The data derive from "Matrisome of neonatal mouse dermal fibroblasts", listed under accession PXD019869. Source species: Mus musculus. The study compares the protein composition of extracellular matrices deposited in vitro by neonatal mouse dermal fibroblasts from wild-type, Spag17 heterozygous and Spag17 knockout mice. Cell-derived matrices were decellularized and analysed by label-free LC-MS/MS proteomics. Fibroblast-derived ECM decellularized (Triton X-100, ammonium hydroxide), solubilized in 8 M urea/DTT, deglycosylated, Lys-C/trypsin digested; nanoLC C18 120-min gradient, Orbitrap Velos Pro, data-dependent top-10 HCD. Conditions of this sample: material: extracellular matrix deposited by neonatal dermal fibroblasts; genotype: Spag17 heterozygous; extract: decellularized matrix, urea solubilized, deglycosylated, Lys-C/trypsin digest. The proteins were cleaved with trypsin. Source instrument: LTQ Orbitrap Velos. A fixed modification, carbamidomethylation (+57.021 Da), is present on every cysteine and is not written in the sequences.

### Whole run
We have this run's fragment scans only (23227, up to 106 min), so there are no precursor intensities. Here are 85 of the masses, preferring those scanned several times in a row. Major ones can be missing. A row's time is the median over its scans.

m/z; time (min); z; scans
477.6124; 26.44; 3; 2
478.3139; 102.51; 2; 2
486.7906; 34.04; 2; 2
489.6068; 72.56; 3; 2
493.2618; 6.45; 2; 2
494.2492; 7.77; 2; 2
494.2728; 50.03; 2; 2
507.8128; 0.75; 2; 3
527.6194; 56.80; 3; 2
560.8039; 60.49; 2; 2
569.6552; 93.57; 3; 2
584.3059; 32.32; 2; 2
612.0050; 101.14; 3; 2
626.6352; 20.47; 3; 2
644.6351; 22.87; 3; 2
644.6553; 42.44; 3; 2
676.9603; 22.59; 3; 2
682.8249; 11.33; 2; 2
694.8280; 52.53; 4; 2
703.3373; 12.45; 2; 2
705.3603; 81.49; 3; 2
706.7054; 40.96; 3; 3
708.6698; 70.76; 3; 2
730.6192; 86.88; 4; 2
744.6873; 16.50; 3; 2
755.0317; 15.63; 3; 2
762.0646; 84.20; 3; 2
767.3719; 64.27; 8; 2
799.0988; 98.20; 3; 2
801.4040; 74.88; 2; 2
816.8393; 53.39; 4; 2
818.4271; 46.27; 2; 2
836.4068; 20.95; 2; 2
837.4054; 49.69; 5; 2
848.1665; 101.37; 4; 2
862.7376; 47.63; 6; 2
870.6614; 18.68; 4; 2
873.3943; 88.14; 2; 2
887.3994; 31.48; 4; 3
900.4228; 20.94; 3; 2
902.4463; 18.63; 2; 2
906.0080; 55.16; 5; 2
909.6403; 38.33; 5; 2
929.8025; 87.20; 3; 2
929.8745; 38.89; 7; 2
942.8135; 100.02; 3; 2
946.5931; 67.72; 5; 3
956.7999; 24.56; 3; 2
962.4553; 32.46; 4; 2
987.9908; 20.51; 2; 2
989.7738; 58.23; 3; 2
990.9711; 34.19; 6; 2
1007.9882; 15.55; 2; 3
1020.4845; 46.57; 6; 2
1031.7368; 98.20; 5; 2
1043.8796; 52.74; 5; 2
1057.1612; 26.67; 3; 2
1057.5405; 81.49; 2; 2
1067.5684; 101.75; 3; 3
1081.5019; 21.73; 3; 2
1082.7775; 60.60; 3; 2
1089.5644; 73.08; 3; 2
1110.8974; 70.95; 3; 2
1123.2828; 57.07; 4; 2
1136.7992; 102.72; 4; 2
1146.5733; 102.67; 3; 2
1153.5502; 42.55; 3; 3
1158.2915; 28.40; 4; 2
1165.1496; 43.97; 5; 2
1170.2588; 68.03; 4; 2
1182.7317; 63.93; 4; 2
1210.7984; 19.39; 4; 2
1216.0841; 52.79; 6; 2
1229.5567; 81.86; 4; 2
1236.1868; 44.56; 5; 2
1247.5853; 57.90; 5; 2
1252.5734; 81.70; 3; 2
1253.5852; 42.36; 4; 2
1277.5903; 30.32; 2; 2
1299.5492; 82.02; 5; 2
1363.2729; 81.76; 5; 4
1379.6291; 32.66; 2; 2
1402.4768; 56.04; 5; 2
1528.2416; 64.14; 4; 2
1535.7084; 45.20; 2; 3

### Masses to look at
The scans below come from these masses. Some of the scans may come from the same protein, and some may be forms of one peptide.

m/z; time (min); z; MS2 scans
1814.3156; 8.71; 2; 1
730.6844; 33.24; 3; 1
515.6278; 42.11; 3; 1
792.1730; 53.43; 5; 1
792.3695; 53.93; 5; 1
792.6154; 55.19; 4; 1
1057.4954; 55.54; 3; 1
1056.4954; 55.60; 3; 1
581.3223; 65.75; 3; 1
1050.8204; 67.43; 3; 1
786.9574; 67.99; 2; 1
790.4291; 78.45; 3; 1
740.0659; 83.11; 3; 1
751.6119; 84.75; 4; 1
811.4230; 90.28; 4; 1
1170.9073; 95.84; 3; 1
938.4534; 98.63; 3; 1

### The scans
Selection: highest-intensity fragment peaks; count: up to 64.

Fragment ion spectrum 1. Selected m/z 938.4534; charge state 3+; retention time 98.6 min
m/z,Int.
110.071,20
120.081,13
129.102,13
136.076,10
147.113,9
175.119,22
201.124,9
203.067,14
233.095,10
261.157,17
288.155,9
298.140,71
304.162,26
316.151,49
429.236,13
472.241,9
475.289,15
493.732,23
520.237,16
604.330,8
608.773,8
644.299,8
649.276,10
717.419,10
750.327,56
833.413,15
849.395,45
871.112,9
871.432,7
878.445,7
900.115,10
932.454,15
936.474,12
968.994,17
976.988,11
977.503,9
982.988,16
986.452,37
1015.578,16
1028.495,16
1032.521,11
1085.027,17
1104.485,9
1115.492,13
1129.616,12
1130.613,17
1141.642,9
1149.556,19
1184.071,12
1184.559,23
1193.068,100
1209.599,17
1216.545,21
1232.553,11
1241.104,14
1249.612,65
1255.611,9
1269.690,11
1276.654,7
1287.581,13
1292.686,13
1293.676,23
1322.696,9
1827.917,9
Assignments:
y1 +R 175.119
y2 +E 304.162
y4 +SE 520.237
y5 +E 649.276
y6 +T 750.327
y7 +V 849.395
y8 +H 986.452
y8^2 493.732
y9 +E 1115.492
y10 +T 1216.545
y10^2 608.773
y11 +A 1287.581
y11^2 644.299
y17^2 1028.495
y18^2 +I 1085.027
y19^2 +E 1149.556
y20^2 +S 1193.068
y21^2 +I 1249.612
y21^3 833.413
y23^3 +SI 900.115
b2 +DS 203.067
b3 +I 316.151
b4 +I 429.236
b11 1269.690
b16 1827.917
b17^2 +H 982.988
b18^2 +V 1032.521
b22^2 1255.611
y20-18^2 1184.071
y20-17^2 1184.559
y21-17^2 1241.104
b3-18 298.140
a3 288.155
prec-18^3 932.454
int. SI 201.124
immonium H 110.071
Assignment: DSIISEINRLQQEATEHVTESEER
Assignment confidence: 99%
Runners-up: -

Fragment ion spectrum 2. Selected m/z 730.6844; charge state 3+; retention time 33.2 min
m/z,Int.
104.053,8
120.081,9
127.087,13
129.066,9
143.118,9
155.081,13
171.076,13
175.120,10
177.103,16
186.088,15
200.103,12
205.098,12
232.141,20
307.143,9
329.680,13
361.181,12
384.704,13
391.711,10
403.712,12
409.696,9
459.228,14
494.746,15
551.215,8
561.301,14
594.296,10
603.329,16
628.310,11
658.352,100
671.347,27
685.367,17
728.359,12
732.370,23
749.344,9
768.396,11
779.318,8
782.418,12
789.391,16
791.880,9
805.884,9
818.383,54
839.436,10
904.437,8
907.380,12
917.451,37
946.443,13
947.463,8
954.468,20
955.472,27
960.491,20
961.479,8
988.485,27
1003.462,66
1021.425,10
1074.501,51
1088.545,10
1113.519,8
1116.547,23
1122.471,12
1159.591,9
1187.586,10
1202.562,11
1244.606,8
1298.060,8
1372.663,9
Assignments:
y1 +R 175.120
y2 +G 232.141
y3 +E 361.181
y5 +SL 561.301
y6 +P 658.352
y6^2 329.680
y7 +C 818.383
y7^2 409.696
y8 +Q 946.443
y9 +G 1003.462
y10 +A 1074.501
y11 +Q 1202.562
b5 603.329
b6 +E 732.370
b7 +G 789.391
b8 +Q 917.451
b8^2 459.228
b9 +A 988.485
b9^2 494.746
b10 +Q 1116.547
b11 +A 1187.586
b11^2 594.296
b12 +G 1244.606
b13 +Q 1372.663
a9 960.491
a10 1088.545
a11 1159.591
int. AG 129.066
int. GQ 186.088
int. QA 200.103
immonium F 120.081
Assignment: FRGLEEGQAQAGQCPSLEGR
Assignment confidence: 99%
Runners-up: -

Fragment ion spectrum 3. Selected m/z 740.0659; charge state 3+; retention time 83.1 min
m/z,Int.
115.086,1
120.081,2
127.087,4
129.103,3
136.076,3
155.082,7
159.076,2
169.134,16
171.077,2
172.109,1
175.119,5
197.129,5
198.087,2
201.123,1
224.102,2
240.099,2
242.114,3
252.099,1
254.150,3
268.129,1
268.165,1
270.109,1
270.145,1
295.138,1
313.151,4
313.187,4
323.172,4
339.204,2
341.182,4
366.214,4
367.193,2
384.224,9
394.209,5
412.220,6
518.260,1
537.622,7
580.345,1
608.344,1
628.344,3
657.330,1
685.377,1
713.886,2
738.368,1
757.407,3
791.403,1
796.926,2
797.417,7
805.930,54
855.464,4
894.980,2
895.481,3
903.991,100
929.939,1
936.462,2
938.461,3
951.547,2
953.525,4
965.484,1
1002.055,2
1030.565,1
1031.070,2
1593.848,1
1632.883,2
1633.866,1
Assignments:
y1 +R 175.119
y11^2 685.377
y12^2 +G 713.886
y13^2 +S 757.407
y14^2 +P 805.930
y15^2 +V 855.464
y16^2 +P 903.991
y17^2 +V 953.525
y18^2 +P 1002.055
y19^2 +G 1030.565
b2 +AS 159.076
b4 +GP 313.151
b5 +V 412.220
b7 +PV 608.344
y14-18^2 796.926
y14-17^2 797.417
y16-18^2 894.980
y16-17^2 895.481
b3-18 198.087
b4-18 295.138
b5-18 394.209
a5 384.224
a7 580.345
int. GP-28 127.087
int. GP 155.082
int. PV-28 169.134
int. PV 197.129
int. SGP-18 224.102
int. SGP 242.114
int. GPV 254.150
int. SGPV 341.182
y19^2 isotope 1031.070
Assignment: ASGPVPVPSGPSEELLRQLER
Assignment confidence: 99%
Runners-up: -

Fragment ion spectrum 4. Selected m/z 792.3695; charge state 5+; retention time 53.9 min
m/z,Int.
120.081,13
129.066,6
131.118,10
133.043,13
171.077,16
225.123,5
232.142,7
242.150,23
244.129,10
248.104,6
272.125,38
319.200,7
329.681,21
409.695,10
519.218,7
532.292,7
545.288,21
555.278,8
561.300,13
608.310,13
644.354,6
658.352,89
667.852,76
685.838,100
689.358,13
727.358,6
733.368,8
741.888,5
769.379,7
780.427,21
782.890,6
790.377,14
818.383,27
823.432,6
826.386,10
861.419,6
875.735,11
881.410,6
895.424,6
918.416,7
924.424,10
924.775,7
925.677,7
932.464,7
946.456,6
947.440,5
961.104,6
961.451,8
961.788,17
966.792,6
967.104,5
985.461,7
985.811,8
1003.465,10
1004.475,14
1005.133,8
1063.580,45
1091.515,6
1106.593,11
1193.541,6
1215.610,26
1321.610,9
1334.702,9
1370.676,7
Assignments:
y2 +GR 232.142
y5 +SLE 561.300
y6 +P 658.352
y6^2 329.681
y7 +C 818.383
y7^2 409.695
y9 +GQ 1003.465
b2 +LQ 242.150
y9-18 985.461
b2-17 225.123
immonium F 120.081
immonium C(cam) 133.043
Assignment: LQQEATEHVTESEERFRGLEEGQ(+0.98)AQAGQCPSLEGR
Assignment confidence: 10%
Runners-up: LQQEATEHVTESEERFRGLEEGQAQ(+0.98)AGQCPSLEGR (confidence 10%); LQQ(+0.98)EATEHVTESEERFRGLEEGQAQAGQCPSLEGR (confidence 10%)
Localization is not certain.

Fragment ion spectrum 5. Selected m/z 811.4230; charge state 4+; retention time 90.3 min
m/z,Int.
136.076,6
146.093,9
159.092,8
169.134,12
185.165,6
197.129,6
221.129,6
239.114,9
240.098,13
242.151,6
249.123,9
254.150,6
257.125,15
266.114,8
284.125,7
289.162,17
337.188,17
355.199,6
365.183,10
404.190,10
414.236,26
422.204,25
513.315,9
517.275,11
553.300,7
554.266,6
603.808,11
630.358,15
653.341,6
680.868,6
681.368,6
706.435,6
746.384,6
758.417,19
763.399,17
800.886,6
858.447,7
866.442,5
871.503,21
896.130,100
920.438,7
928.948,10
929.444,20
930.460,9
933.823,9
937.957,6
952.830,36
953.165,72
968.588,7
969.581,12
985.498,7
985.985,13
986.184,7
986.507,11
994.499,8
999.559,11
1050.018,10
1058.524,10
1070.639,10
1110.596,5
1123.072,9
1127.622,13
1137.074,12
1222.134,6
Assignments:
y2 +NR 289.162
y3 +D 404.190
y4 +L 517.275
y5 +L 630.358
y6 +Q 758.417
y7 +L 871.503
y8 +Q 999.559
y9 +Q 1127.622
b2 +QQ 257.125
b18^2 937.957
b19^2 +I 994.499
b20^2 +Q 1058.524
b27^3 985.498
y9-17 1110.596
b2-18 239.114
b2-17 240.098
b18-18^2 928.948
b18-17^2 929.444
b19-17^2 985.985
b20-17^2 1050.018
int. PAD 284.125
Assignment: QQPADAAARP(+15.99)GVHETLSEIQQQLQLLDNR
Assignment confidence: 35%
Runners-up: -

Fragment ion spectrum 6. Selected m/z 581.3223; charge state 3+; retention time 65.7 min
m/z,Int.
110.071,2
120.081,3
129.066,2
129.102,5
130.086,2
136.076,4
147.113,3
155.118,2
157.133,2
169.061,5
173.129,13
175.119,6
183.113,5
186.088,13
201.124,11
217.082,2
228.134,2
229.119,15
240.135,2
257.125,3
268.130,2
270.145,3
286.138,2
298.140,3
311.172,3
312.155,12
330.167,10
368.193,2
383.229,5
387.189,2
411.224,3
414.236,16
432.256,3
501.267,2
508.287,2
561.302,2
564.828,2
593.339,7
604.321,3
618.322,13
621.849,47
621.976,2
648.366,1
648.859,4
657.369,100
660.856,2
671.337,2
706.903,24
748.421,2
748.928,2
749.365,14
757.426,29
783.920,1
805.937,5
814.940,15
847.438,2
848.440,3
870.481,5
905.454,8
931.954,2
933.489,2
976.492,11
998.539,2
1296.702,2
Assignments:
y1 +R 175.119
y4 +GLS 432.256
y5 +E 561.302
y9^2 508.287
y10^2 +L 564.828
y11^2 +G 593.339
y12^2 +G 621.849
y13^2 +A 657.369
y14^2 +V 706.903
y15^2 +T 757.426
y16^2 +D 814.940
b2 +LD 229.119
b3 +T 330.167
y8-17 870.481
y9-17 998.539
y13-17 1296.702
y13-18^2 648.366
y13-17^2 648.859
y15-18^2 748.421
y16-18^2 805.937
b3-18 312.155
b4-18 411.224
a2 201.124
int. AG 129.066
int. QG 186.088
int. DT 217.082
int. VAG 228.134
int. DTVA 387.189
y15-18^2 isotope 748.928
Assignment: LDTVAGGLQGLREGLSR
Assignment confidence: 99%
Runners-up: -

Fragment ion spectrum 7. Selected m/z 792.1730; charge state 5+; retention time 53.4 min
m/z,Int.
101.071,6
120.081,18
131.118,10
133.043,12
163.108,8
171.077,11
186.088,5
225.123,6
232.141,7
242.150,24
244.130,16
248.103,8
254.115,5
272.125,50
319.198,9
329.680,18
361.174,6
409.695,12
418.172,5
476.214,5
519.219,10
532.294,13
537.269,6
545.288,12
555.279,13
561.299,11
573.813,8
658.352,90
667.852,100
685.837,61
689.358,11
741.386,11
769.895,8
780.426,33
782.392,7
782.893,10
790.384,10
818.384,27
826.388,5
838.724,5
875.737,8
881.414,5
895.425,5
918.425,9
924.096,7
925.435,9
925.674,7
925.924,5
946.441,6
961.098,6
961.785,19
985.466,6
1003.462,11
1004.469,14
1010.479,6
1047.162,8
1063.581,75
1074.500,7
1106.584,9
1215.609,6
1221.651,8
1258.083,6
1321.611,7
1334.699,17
Relative to scan 2, the neutral mass is about 1766.80 Da heavier. The peaks in common include that scan's y5, y6, y6^2, y7, y7^2, y8, y9 and y10.
Assignments:
y2 +GR 232.141
y5 +SLE 561.299
y6 +P 658.352
y6^2 329.680
y7 +C 818.384
y7^2 409.695
y8 +Q 946.441
y9 +G 1003.462
y10 +A 1074.500
b2 +LQ 242.150
b23^3 895.425
b25^3 +AQ 961.785
b26^3 +A 985.466
b27^3 +G 1004.469
b28^3 +Q 1047.162
b2-17 225.123
immonium Q 101.071
immonium F 120.081
immonium C(cam) 133.043
Assignment: LQQEATEHVTESEERFRGLEEGQAQAGQCPSLEGR
Assignment confidence: 90%
Runners-up: -

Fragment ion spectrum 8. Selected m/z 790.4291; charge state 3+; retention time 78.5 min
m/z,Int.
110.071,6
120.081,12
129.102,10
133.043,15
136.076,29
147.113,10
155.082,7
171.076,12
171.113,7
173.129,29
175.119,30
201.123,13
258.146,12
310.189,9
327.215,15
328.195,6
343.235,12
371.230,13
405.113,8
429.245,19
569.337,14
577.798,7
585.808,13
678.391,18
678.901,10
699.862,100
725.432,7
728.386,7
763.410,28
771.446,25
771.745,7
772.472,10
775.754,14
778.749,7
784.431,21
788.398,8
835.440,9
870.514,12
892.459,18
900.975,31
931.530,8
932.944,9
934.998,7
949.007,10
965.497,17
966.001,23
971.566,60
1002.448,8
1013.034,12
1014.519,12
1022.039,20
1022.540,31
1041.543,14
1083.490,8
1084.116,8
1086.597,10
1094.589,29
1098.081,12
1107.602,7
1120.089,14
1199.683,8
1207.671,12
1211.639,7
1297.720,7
Assignments:
y1 +R 175.119
y8 771.446
y9 +V 870.514
y10 +T 971.566
y11 +D 1086.597
y12 +L 1199.683
y13^2 +R 678.391
y17^2 900.975
y18^2 +E 965.497
y19^2 +L 1022.039
b2 +LG 171.113
b3 +R 327.215
b5 +LE 569.337
b7 +GV 725.432
b10^2 +CER 585.808
b12^2 +LD 699.862
b15^2 +TVA 835.440
b17^2 +GG 892.459
b18^2 +L 949.007
b19^2 +Q 1013.034
b20^2 +G 1041.543
b21^2 +L 1098.081
y3-17 328.195
y21-17^2 1120.089
b3-17 310.189
prec-18^3 784.431
int. TV-28 173.129
int. TV 201.123
immonium C(cam) 133.043
y18^2 isotope 966.001
y19^2 isotope 1022.540
Assignment: LGRLEGVCERLDTVAGGLQGLR
Assignment confidence: 99%
Runners-up: -

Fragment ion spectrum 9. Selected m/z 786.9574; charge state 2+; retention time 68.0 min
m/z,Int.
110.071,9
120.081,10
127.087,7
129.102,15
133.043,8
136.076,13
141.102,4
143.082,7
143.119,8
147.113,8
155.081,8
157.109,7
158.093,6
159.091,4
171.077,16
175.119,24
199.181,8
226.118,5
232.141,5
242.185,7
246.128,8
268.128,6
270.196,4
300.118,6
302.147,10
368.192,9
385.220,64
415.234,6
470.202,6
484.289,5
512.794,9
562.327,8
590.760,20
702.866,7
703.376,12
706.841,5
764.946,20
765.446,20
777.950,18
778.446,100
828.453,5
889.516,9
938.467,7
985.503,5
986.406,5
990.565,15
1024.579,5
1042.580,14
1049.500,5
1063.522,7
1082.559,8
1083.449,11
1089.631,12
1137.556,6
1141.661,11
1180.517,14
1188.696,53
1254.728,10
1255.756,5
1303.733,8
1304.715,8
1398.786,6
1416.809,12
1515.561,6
Assignments:
y1 +R 175.119
y2 +G 232.141
y9 889.516
y10 +T 990.565
y11 +V 1089.631
y12 +V 1188.696
y13 +D 1303.733
y14 +L 1416.809
b2 +RL 270.196
b3 +D 385.220
b4 +V 484.289
b8 828.453
b10 +LT 1042.580
b11 +V 1141.661
b12 +L 1254.728
b14 +SG 1398.786
y1-18 157.109
y1-17 158.093
y3-17 302.147
y4-17 415.234
b3-17 368.192
b10-18 1024.579
b10-18^2 512.794
b11-18^2 562.327
prec-18^2 777.950
prec-17^2 778.446
Assignment: RLDVVTGSLTVLSGR
Assignment confidence: 99%
Runners-up: -

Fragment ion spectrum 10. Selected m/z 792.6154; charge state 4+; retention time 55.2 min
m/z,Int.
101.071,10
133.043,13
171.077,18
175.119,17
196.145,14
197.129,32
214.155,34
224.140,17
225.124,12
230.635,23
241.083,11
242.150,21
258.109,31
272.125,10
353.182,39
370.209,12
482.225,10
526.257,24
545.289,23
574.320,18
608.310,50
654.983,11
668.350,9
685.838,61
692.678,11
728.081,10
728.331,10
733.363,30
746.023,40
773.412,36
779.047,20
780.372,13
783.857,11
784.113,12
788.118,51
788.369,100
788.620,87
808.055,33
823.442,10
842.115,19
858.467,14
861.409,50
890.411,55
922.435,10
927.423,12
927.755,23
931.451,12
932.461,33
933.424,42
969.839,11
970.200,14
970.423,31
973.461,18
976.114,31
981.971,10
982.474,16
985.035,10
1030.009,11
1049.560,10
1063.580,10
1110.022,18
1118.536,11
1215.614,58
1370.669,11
Assignments:
y1 +R 175.119
y3^2 +RE 230.635
y12^3 526.257
y15^2 +GLD 931.451
y16^2 +T 981.971
y16^3 654.983
y17^3 +L 692.678
y18^2 +C 1118.536
y18^3 746.023
y19^3 +V 779.047
y20^3 +S 808.055
y21^3 +C 861.409
y22^3 +S 890.411
y23^3 +E 933.424
y24^3 +Q 976.114
b2 +QL 242.150
b3 +Q 370.209
y12-17^2 780.372
y15-18^2 922.435
y16-17^2 973.461
y17-17^2 1030.009
y18-17^2 1110.022
b2-18 224.140
b2-17 225.124
b3-17 353.182
b4-17 482.225
a1 101.071
a2 214.155
prec-18^4 788.118
prec-17^4 788.369
int. QE 258.109
immonium C(cam) 133.043
prec-17^4 isotope 788.620
y16^2 isotope 982.474
Assignment: QLQESCSVCLTGLDGFRQQQQEDRER
Assignment confidence: 99%
Runners-up: -

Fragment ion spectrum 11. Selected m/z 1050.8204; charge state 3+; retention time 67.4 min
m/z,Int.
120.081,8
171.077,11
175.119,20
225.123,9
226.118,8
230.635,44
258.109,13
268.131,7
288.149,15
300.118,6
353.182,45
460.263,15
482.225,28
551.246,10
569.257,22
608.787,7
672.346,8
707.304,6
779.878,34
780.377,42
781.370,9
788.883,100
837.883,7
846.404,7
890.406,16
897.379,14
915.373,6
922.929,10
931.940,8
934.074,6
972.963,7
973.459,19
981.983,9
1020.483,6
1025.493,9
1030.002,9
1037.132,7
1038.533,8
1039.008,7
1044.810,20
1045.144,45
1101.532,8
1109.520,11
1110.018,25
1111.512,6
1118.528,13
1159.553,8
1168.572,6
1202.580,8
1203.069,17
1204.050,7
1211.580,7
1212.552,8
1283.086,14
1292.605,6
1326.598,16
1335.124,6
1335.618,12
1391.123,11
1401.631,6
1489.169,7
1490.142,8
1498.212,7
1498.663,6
Compared with scan 10, the neutral mass is about 16.99 Da lighter. Shared peaks include scan 10's y1, y3^2 and y18^2.
Assignments:
y1 +R 175.119
y3 +RE 460.263
y3^2 230.635
y4^2 +D 288.149
y9^2 608.787
y12^2 +GFR 788.883
y13^2 +D 846.404
y18^2 1118.528
y20^2 +SV 1211.580
y22^2 +SC 1335.124
b2 +(-17.03)-QL 225.123
b3 +Q 353.182
b4 +E 482.225
b5 +S 569.257
y12-18^2 779.878
y12-17^2 780.377
y13-17^2 837.883
y15-17^2 922.929
y16-18^2 972.963
y16-17^2 973.459
y17-17^2 1030.002
y18-18^2 1109.520
y18-17^2 1110.018
y19-17^2 1159.553
y20-18^2 1202.580
y20-17^2 1203.069
y21-17^2 1283.086
y22-17^2 1326.598
y23-17^2 1391.123
b5-18 551.246
b8-18 897.379
prec-18^3 1044.810
prec-17^3 1045.144
int. QE 258.109
immonium F 120.081
y22^2 isotope 1335.618
Assignment: (-17.03)-QLQESCSVCLTGLDGFRQQQQEDRER
Assignment confidence: 99%
Runners-up: -

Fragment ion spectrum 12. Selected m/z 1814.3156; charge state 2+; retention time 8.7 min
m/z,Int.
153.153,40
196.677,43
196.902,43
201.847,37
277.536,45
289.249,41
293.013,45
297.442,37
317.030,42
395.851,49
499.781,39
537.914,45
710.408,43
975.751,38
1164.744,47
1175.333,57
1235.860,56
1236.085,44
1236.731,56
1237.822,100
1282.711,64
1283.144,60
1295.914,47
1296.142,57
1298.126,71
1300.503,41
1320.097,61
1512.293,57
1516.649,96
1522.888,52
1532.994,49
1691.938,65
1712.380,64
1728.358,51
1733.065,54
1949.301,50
Assignments: none made
Assignment: not identified

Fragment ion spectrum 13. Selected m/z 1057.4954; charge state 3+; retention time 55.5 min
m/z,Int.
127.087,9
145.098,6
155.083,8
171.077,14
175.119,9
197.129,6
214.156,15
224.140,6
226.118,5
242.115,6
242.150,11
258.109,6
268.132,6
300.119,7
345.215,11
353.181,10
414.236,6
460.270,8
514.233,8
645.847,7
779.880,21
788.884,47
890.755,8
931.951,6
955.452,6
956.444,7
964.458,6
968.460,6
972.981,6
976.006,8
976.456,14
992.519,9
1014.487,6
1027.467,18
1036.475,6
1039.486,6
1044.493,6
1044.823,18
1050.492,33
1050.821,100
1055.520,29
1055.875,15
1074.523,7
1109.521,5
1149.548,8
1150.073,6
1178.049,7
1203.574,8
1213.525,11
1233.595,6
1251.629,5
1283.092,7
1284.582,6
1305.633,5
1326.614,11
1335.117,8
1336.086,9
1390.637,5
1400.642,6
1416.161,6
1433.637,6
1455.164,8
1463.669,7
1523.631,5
Assignments:
y1 +R 175.119
y12^2 788.884
y22^2 1335.117
y24^2 +QE 1463.669
b2 +QL 242.150
b17^2 976.456
y12-18^2 779.880
y16-18^2 972.981
y18-18^2 1109.521
y21-17^2 1283.092
y22-17^2 1326.614
y23-18^2 1390.637
y24-17^2 1455.164
b2-18 224.140
b3-17 353.181
a2 214.156
prec-18^3 1050.492
prec-17^3 1050.821
int. QE 258.109
Assignment: QLQESCSVCLTGLDGFRQQQQEDRER with an M+3 precursor
Assignment confidence: 60%
Runners-up: -

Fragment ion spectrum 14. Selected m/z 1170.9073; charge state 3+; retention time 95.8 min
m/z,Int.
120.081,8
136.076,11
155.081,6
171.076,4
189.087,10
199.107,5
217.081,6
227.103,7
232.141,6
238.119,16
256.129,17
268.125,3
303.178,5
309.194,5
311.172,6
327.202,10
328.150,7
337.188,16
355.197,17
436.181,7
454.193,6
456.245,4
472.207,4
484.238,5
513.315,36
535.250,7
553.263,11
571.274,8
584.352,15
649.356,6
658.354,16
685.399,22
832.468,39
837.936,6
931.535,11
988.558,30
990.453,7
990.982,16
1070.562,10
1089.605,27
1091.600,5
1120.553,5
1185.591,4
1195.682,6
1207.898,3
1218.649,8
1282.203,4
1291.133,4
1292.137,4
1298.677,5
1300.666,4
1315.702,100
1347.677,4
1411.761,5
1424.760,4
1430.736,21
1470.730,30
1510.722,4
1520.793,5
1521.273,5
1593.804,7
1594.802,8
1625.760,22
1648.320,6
Assignments:
y2 +GR 232.141
y3 +A 303.178
y5 +PL 513.315
y6 +A 584.352
y7 +T 685.399
y8 +F 832.468
y9 +V 931.535
y10 +G 988.558
y11 +T 1089.605
y12 +E 1218.649
y13 +P 1315.702
y13^2 658.354
y14 +D 1430.736
y15 +Y 1593.804
y27^2 1470.730
b2 +SE 217.081
b5 +PGT 472.207
b6 +V 571.274
b11 1185.591
b12 +L 1298.677
b13 +L 1411.761
b5-18 454.193
b6-18 553.263
b10-17^2 535.250
a2 189.087
int. PG 155.081
int. EP-28 199.107
int. EP 227.103
int. PGT-18 238.119
int. PGT 256.129
int. PET 328.150
int. PGTV 355.197
int. LLND 456.245
int. PETGV 484.238
immonium F 120.081
immonium Y 136.076
y15 isotope 1594.802
Assignment: SEPGTVPFDRVLLNDGGYYDPETGVFTAPLAGR
Assignment confidence: 99%
Runners-up: -

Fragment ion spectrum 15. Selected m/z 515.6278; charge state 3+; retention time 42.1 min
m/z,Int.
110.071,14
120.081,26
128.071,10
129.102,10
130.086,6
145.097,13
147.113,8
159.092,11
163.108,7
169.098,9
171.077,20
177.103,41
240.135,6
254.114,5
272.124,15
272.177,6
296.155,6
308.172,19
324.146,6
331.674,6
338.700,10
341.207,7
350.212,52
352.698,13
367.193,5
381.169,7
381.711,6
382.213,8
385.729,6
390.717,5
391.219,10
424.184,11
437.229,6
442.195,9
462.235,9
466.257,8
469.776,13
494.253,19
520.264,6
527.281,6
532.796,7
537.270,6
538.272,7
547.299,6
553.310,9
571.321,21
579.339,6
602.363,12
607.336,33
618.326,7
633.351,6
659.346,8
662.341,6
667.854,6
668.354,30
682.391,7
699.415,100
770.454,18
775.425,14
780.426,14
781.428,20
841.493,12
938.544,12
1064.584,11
Assignments:
y1 +K 147.113
y5 602.363
y6 +P 699.415
y6^2 350.212
y7 +A 770.454
y7^2 385.729
y8 +A 841.493
y9 +P 938.544
y9^2 469.776
b3 +LGH 308.172
b4 +W 494.253
b5 +L 607.336
b6^2 +P 352.698
b7 +A 775.425
y1-18 129.102
y1-17 130.086
y6-17 682.391
y6-18^2 341.207
a4 466.257
a5 579.339
int. PA 169.098
int. PAA 240.135
int. HW 324.146
int. GHW 381.169
int. HWL 437.229
int. PGRLE 553.310
immonium H 110.071
immonium W 159.092
Assignment: LGHWLPAAPGRLEK
Assignment confidence: 99%
Runners-up: -

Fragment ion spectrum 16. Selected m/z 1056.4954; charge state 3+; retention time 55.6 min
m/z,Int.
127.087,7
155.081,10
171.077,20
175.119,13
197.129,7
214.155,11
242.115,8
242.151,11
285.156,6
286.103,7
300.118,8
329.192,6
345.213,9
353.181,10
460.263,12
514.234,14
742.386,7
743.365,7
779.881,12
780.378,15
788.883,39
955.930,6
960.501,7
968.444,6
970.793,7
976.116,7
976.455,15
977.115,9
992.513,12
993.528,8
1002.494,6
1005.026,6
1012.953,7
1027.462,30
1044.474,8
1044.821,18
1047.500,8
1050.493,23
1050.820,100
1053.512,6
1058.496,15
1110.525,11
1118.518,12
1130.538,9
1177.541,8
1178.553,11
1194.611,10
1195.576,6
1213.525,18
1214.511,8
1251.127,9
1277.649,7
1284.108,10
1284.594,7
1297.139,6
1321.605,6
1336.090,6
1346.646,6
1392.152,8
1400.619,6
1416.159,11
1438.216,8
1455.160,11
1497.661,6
Same neutral mass as scan 10, in a different charge state and at about the same time. Shared peaks include scan 10's b2, y1 and y24^3.
Assignments:
y1 +R 175.119
y3 +RE 460.263
y12^2 788.883
y24^3 976.116
b2 +QL 242.151
b17^2 976.455
y12-18^2 779.881
y24-17^2 1455.160
b3-17 353.181
a2 214.155
prec-18^3 1050.493
prec-17^3 1050.820
y12-18^2 isotope 780.378
Assignment: QLQESCSVCLTGLDGFRQQQQEDRER
Assignment confidence: 60%
Runners-up: -

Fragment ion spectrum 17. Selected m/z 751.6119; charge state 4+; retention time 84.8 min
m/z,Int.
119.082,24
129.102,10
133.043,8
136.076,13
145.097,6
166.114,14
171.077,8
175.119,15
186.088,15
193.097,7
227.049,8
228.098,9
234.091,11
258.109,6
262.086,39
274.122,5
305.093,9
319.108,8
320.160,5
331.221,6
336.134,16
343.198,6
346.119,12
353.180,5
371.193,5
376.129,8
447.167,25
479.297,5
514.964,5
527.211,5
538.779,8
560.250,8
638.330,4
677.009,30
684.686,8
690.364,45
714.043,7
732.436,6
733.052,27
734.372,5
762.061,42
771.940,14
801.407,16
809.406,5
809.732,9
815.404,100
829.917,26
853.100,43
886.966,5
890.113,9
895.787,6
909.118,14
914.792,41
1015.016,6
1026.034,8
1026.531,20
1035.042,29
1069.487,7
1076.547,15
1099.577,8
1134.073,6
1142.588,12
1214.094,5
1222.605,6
Assignments:
y1 +R 175.119
y2 +R 331.221
y2^2 166.114
y8^2 479.297
y13^2 771.940
y13^3 514.964
y18^2 1035.042
y18^3 690.364
y19^3 +A 714.043
y20^3 +G 733.052
y21^2 +S 1142.588
y21^3 762.061
y22^2 +C 1222.605
y22^3 815.404
y23^3 +I 853.100
y24^3 +Q 895.787
y25^3 +G 914.792
b2 +TC 262.086
b3 +G 319.108
b4 +Q 447.167
b5 +I 560.250
y18-18^2 1026.034
y18-17^2 1026.531
y21-17^2 1134.073
y22-17^2 1214.094
a2 234.091
int. GQ 186.088
int. EQ 258.109
int. IC 274.122
int. CSG 305.093
int. CGQ 346.119
int. CSGA 376.129
int. PGEQD 527.211
immonium C(cam) 133.043
Assignment: TCGQICSGAPGEQDSRVNEILSALERR
Assignment confidence: 90%
Runners-up: -

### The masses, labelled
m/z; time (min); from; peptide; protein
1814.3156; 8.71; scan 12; unknown; -
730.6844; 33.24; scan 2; FRGLEEGQAQAGQCPSLEGR; Emilin1
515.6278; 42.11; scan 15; LGHWLPAAPGRLEK; Emilin1
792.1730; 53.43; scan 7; LQQEATEHVTESEERFRGLEEGQAQAGQCPSLEGR; Emilin1
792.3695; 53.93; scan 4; LQQEATEHVTESEERFRGLEEGQ(+0.98)AQAGQCPSLEGR (only a guess); Emilin1, if the peptide is right
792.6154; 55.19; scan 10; QLQESCSVCLTGLDGFRQQQQEDRER; Emilin1
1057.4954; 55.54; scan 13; QLQESCSVCLTGLDGFRQQQQEDRER with an M+3 precursor (uncertain); Emilin1, if the peptide is right
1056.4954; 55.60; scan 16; QLQESCSVCLTGLDGFRQQQQEDRER (uncertain); Emilin1, if the peptide is right
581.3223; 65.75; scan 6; LDTVAGGLQGLREGLSR; Emilin1
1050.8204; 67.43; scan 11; (-17.03)-QLQESCSVCLTGLDGFRQQQQEDRER; Emilin1
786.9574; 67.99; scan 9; RLDVVTGSLTVLSGR; Emilin1
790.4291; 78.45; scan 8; LGRLEGVCERLDTVAGGLQGLR; Emilin1
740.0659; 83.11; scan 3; ASGPVPVPSGPSEELLRQLER; Emilin1
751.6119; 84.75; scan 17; TCGQICSGAPGEQDSRVNEILSALERR; Emilin1
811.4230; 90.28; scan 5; QQPADAAARP(+15.99)GVHETLSEIQQQLQLLDNR (only a guess); Emilin1, if the peptide is right
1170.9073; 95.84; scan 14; SEPGTVPFDRVLLNDGGYYDPETGVFTAPLAGR; Emilin1
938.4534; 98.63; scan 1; DSIISEINRLQQEATEHVTESEER; Emilin1

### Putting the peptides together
- Scans 1, 2, 3, 6, 7, 8, 9, 10, 11, 14, 15 and 17: 11 peptides of EMILIN-1 (Emilin1, Q99K41). These scans cover residues 277-323, 369-383, 436-449, 478-504, 684-754 and 883-915 of its 1017 residues. Scans 4, 5, 13 and 16 may belong here too.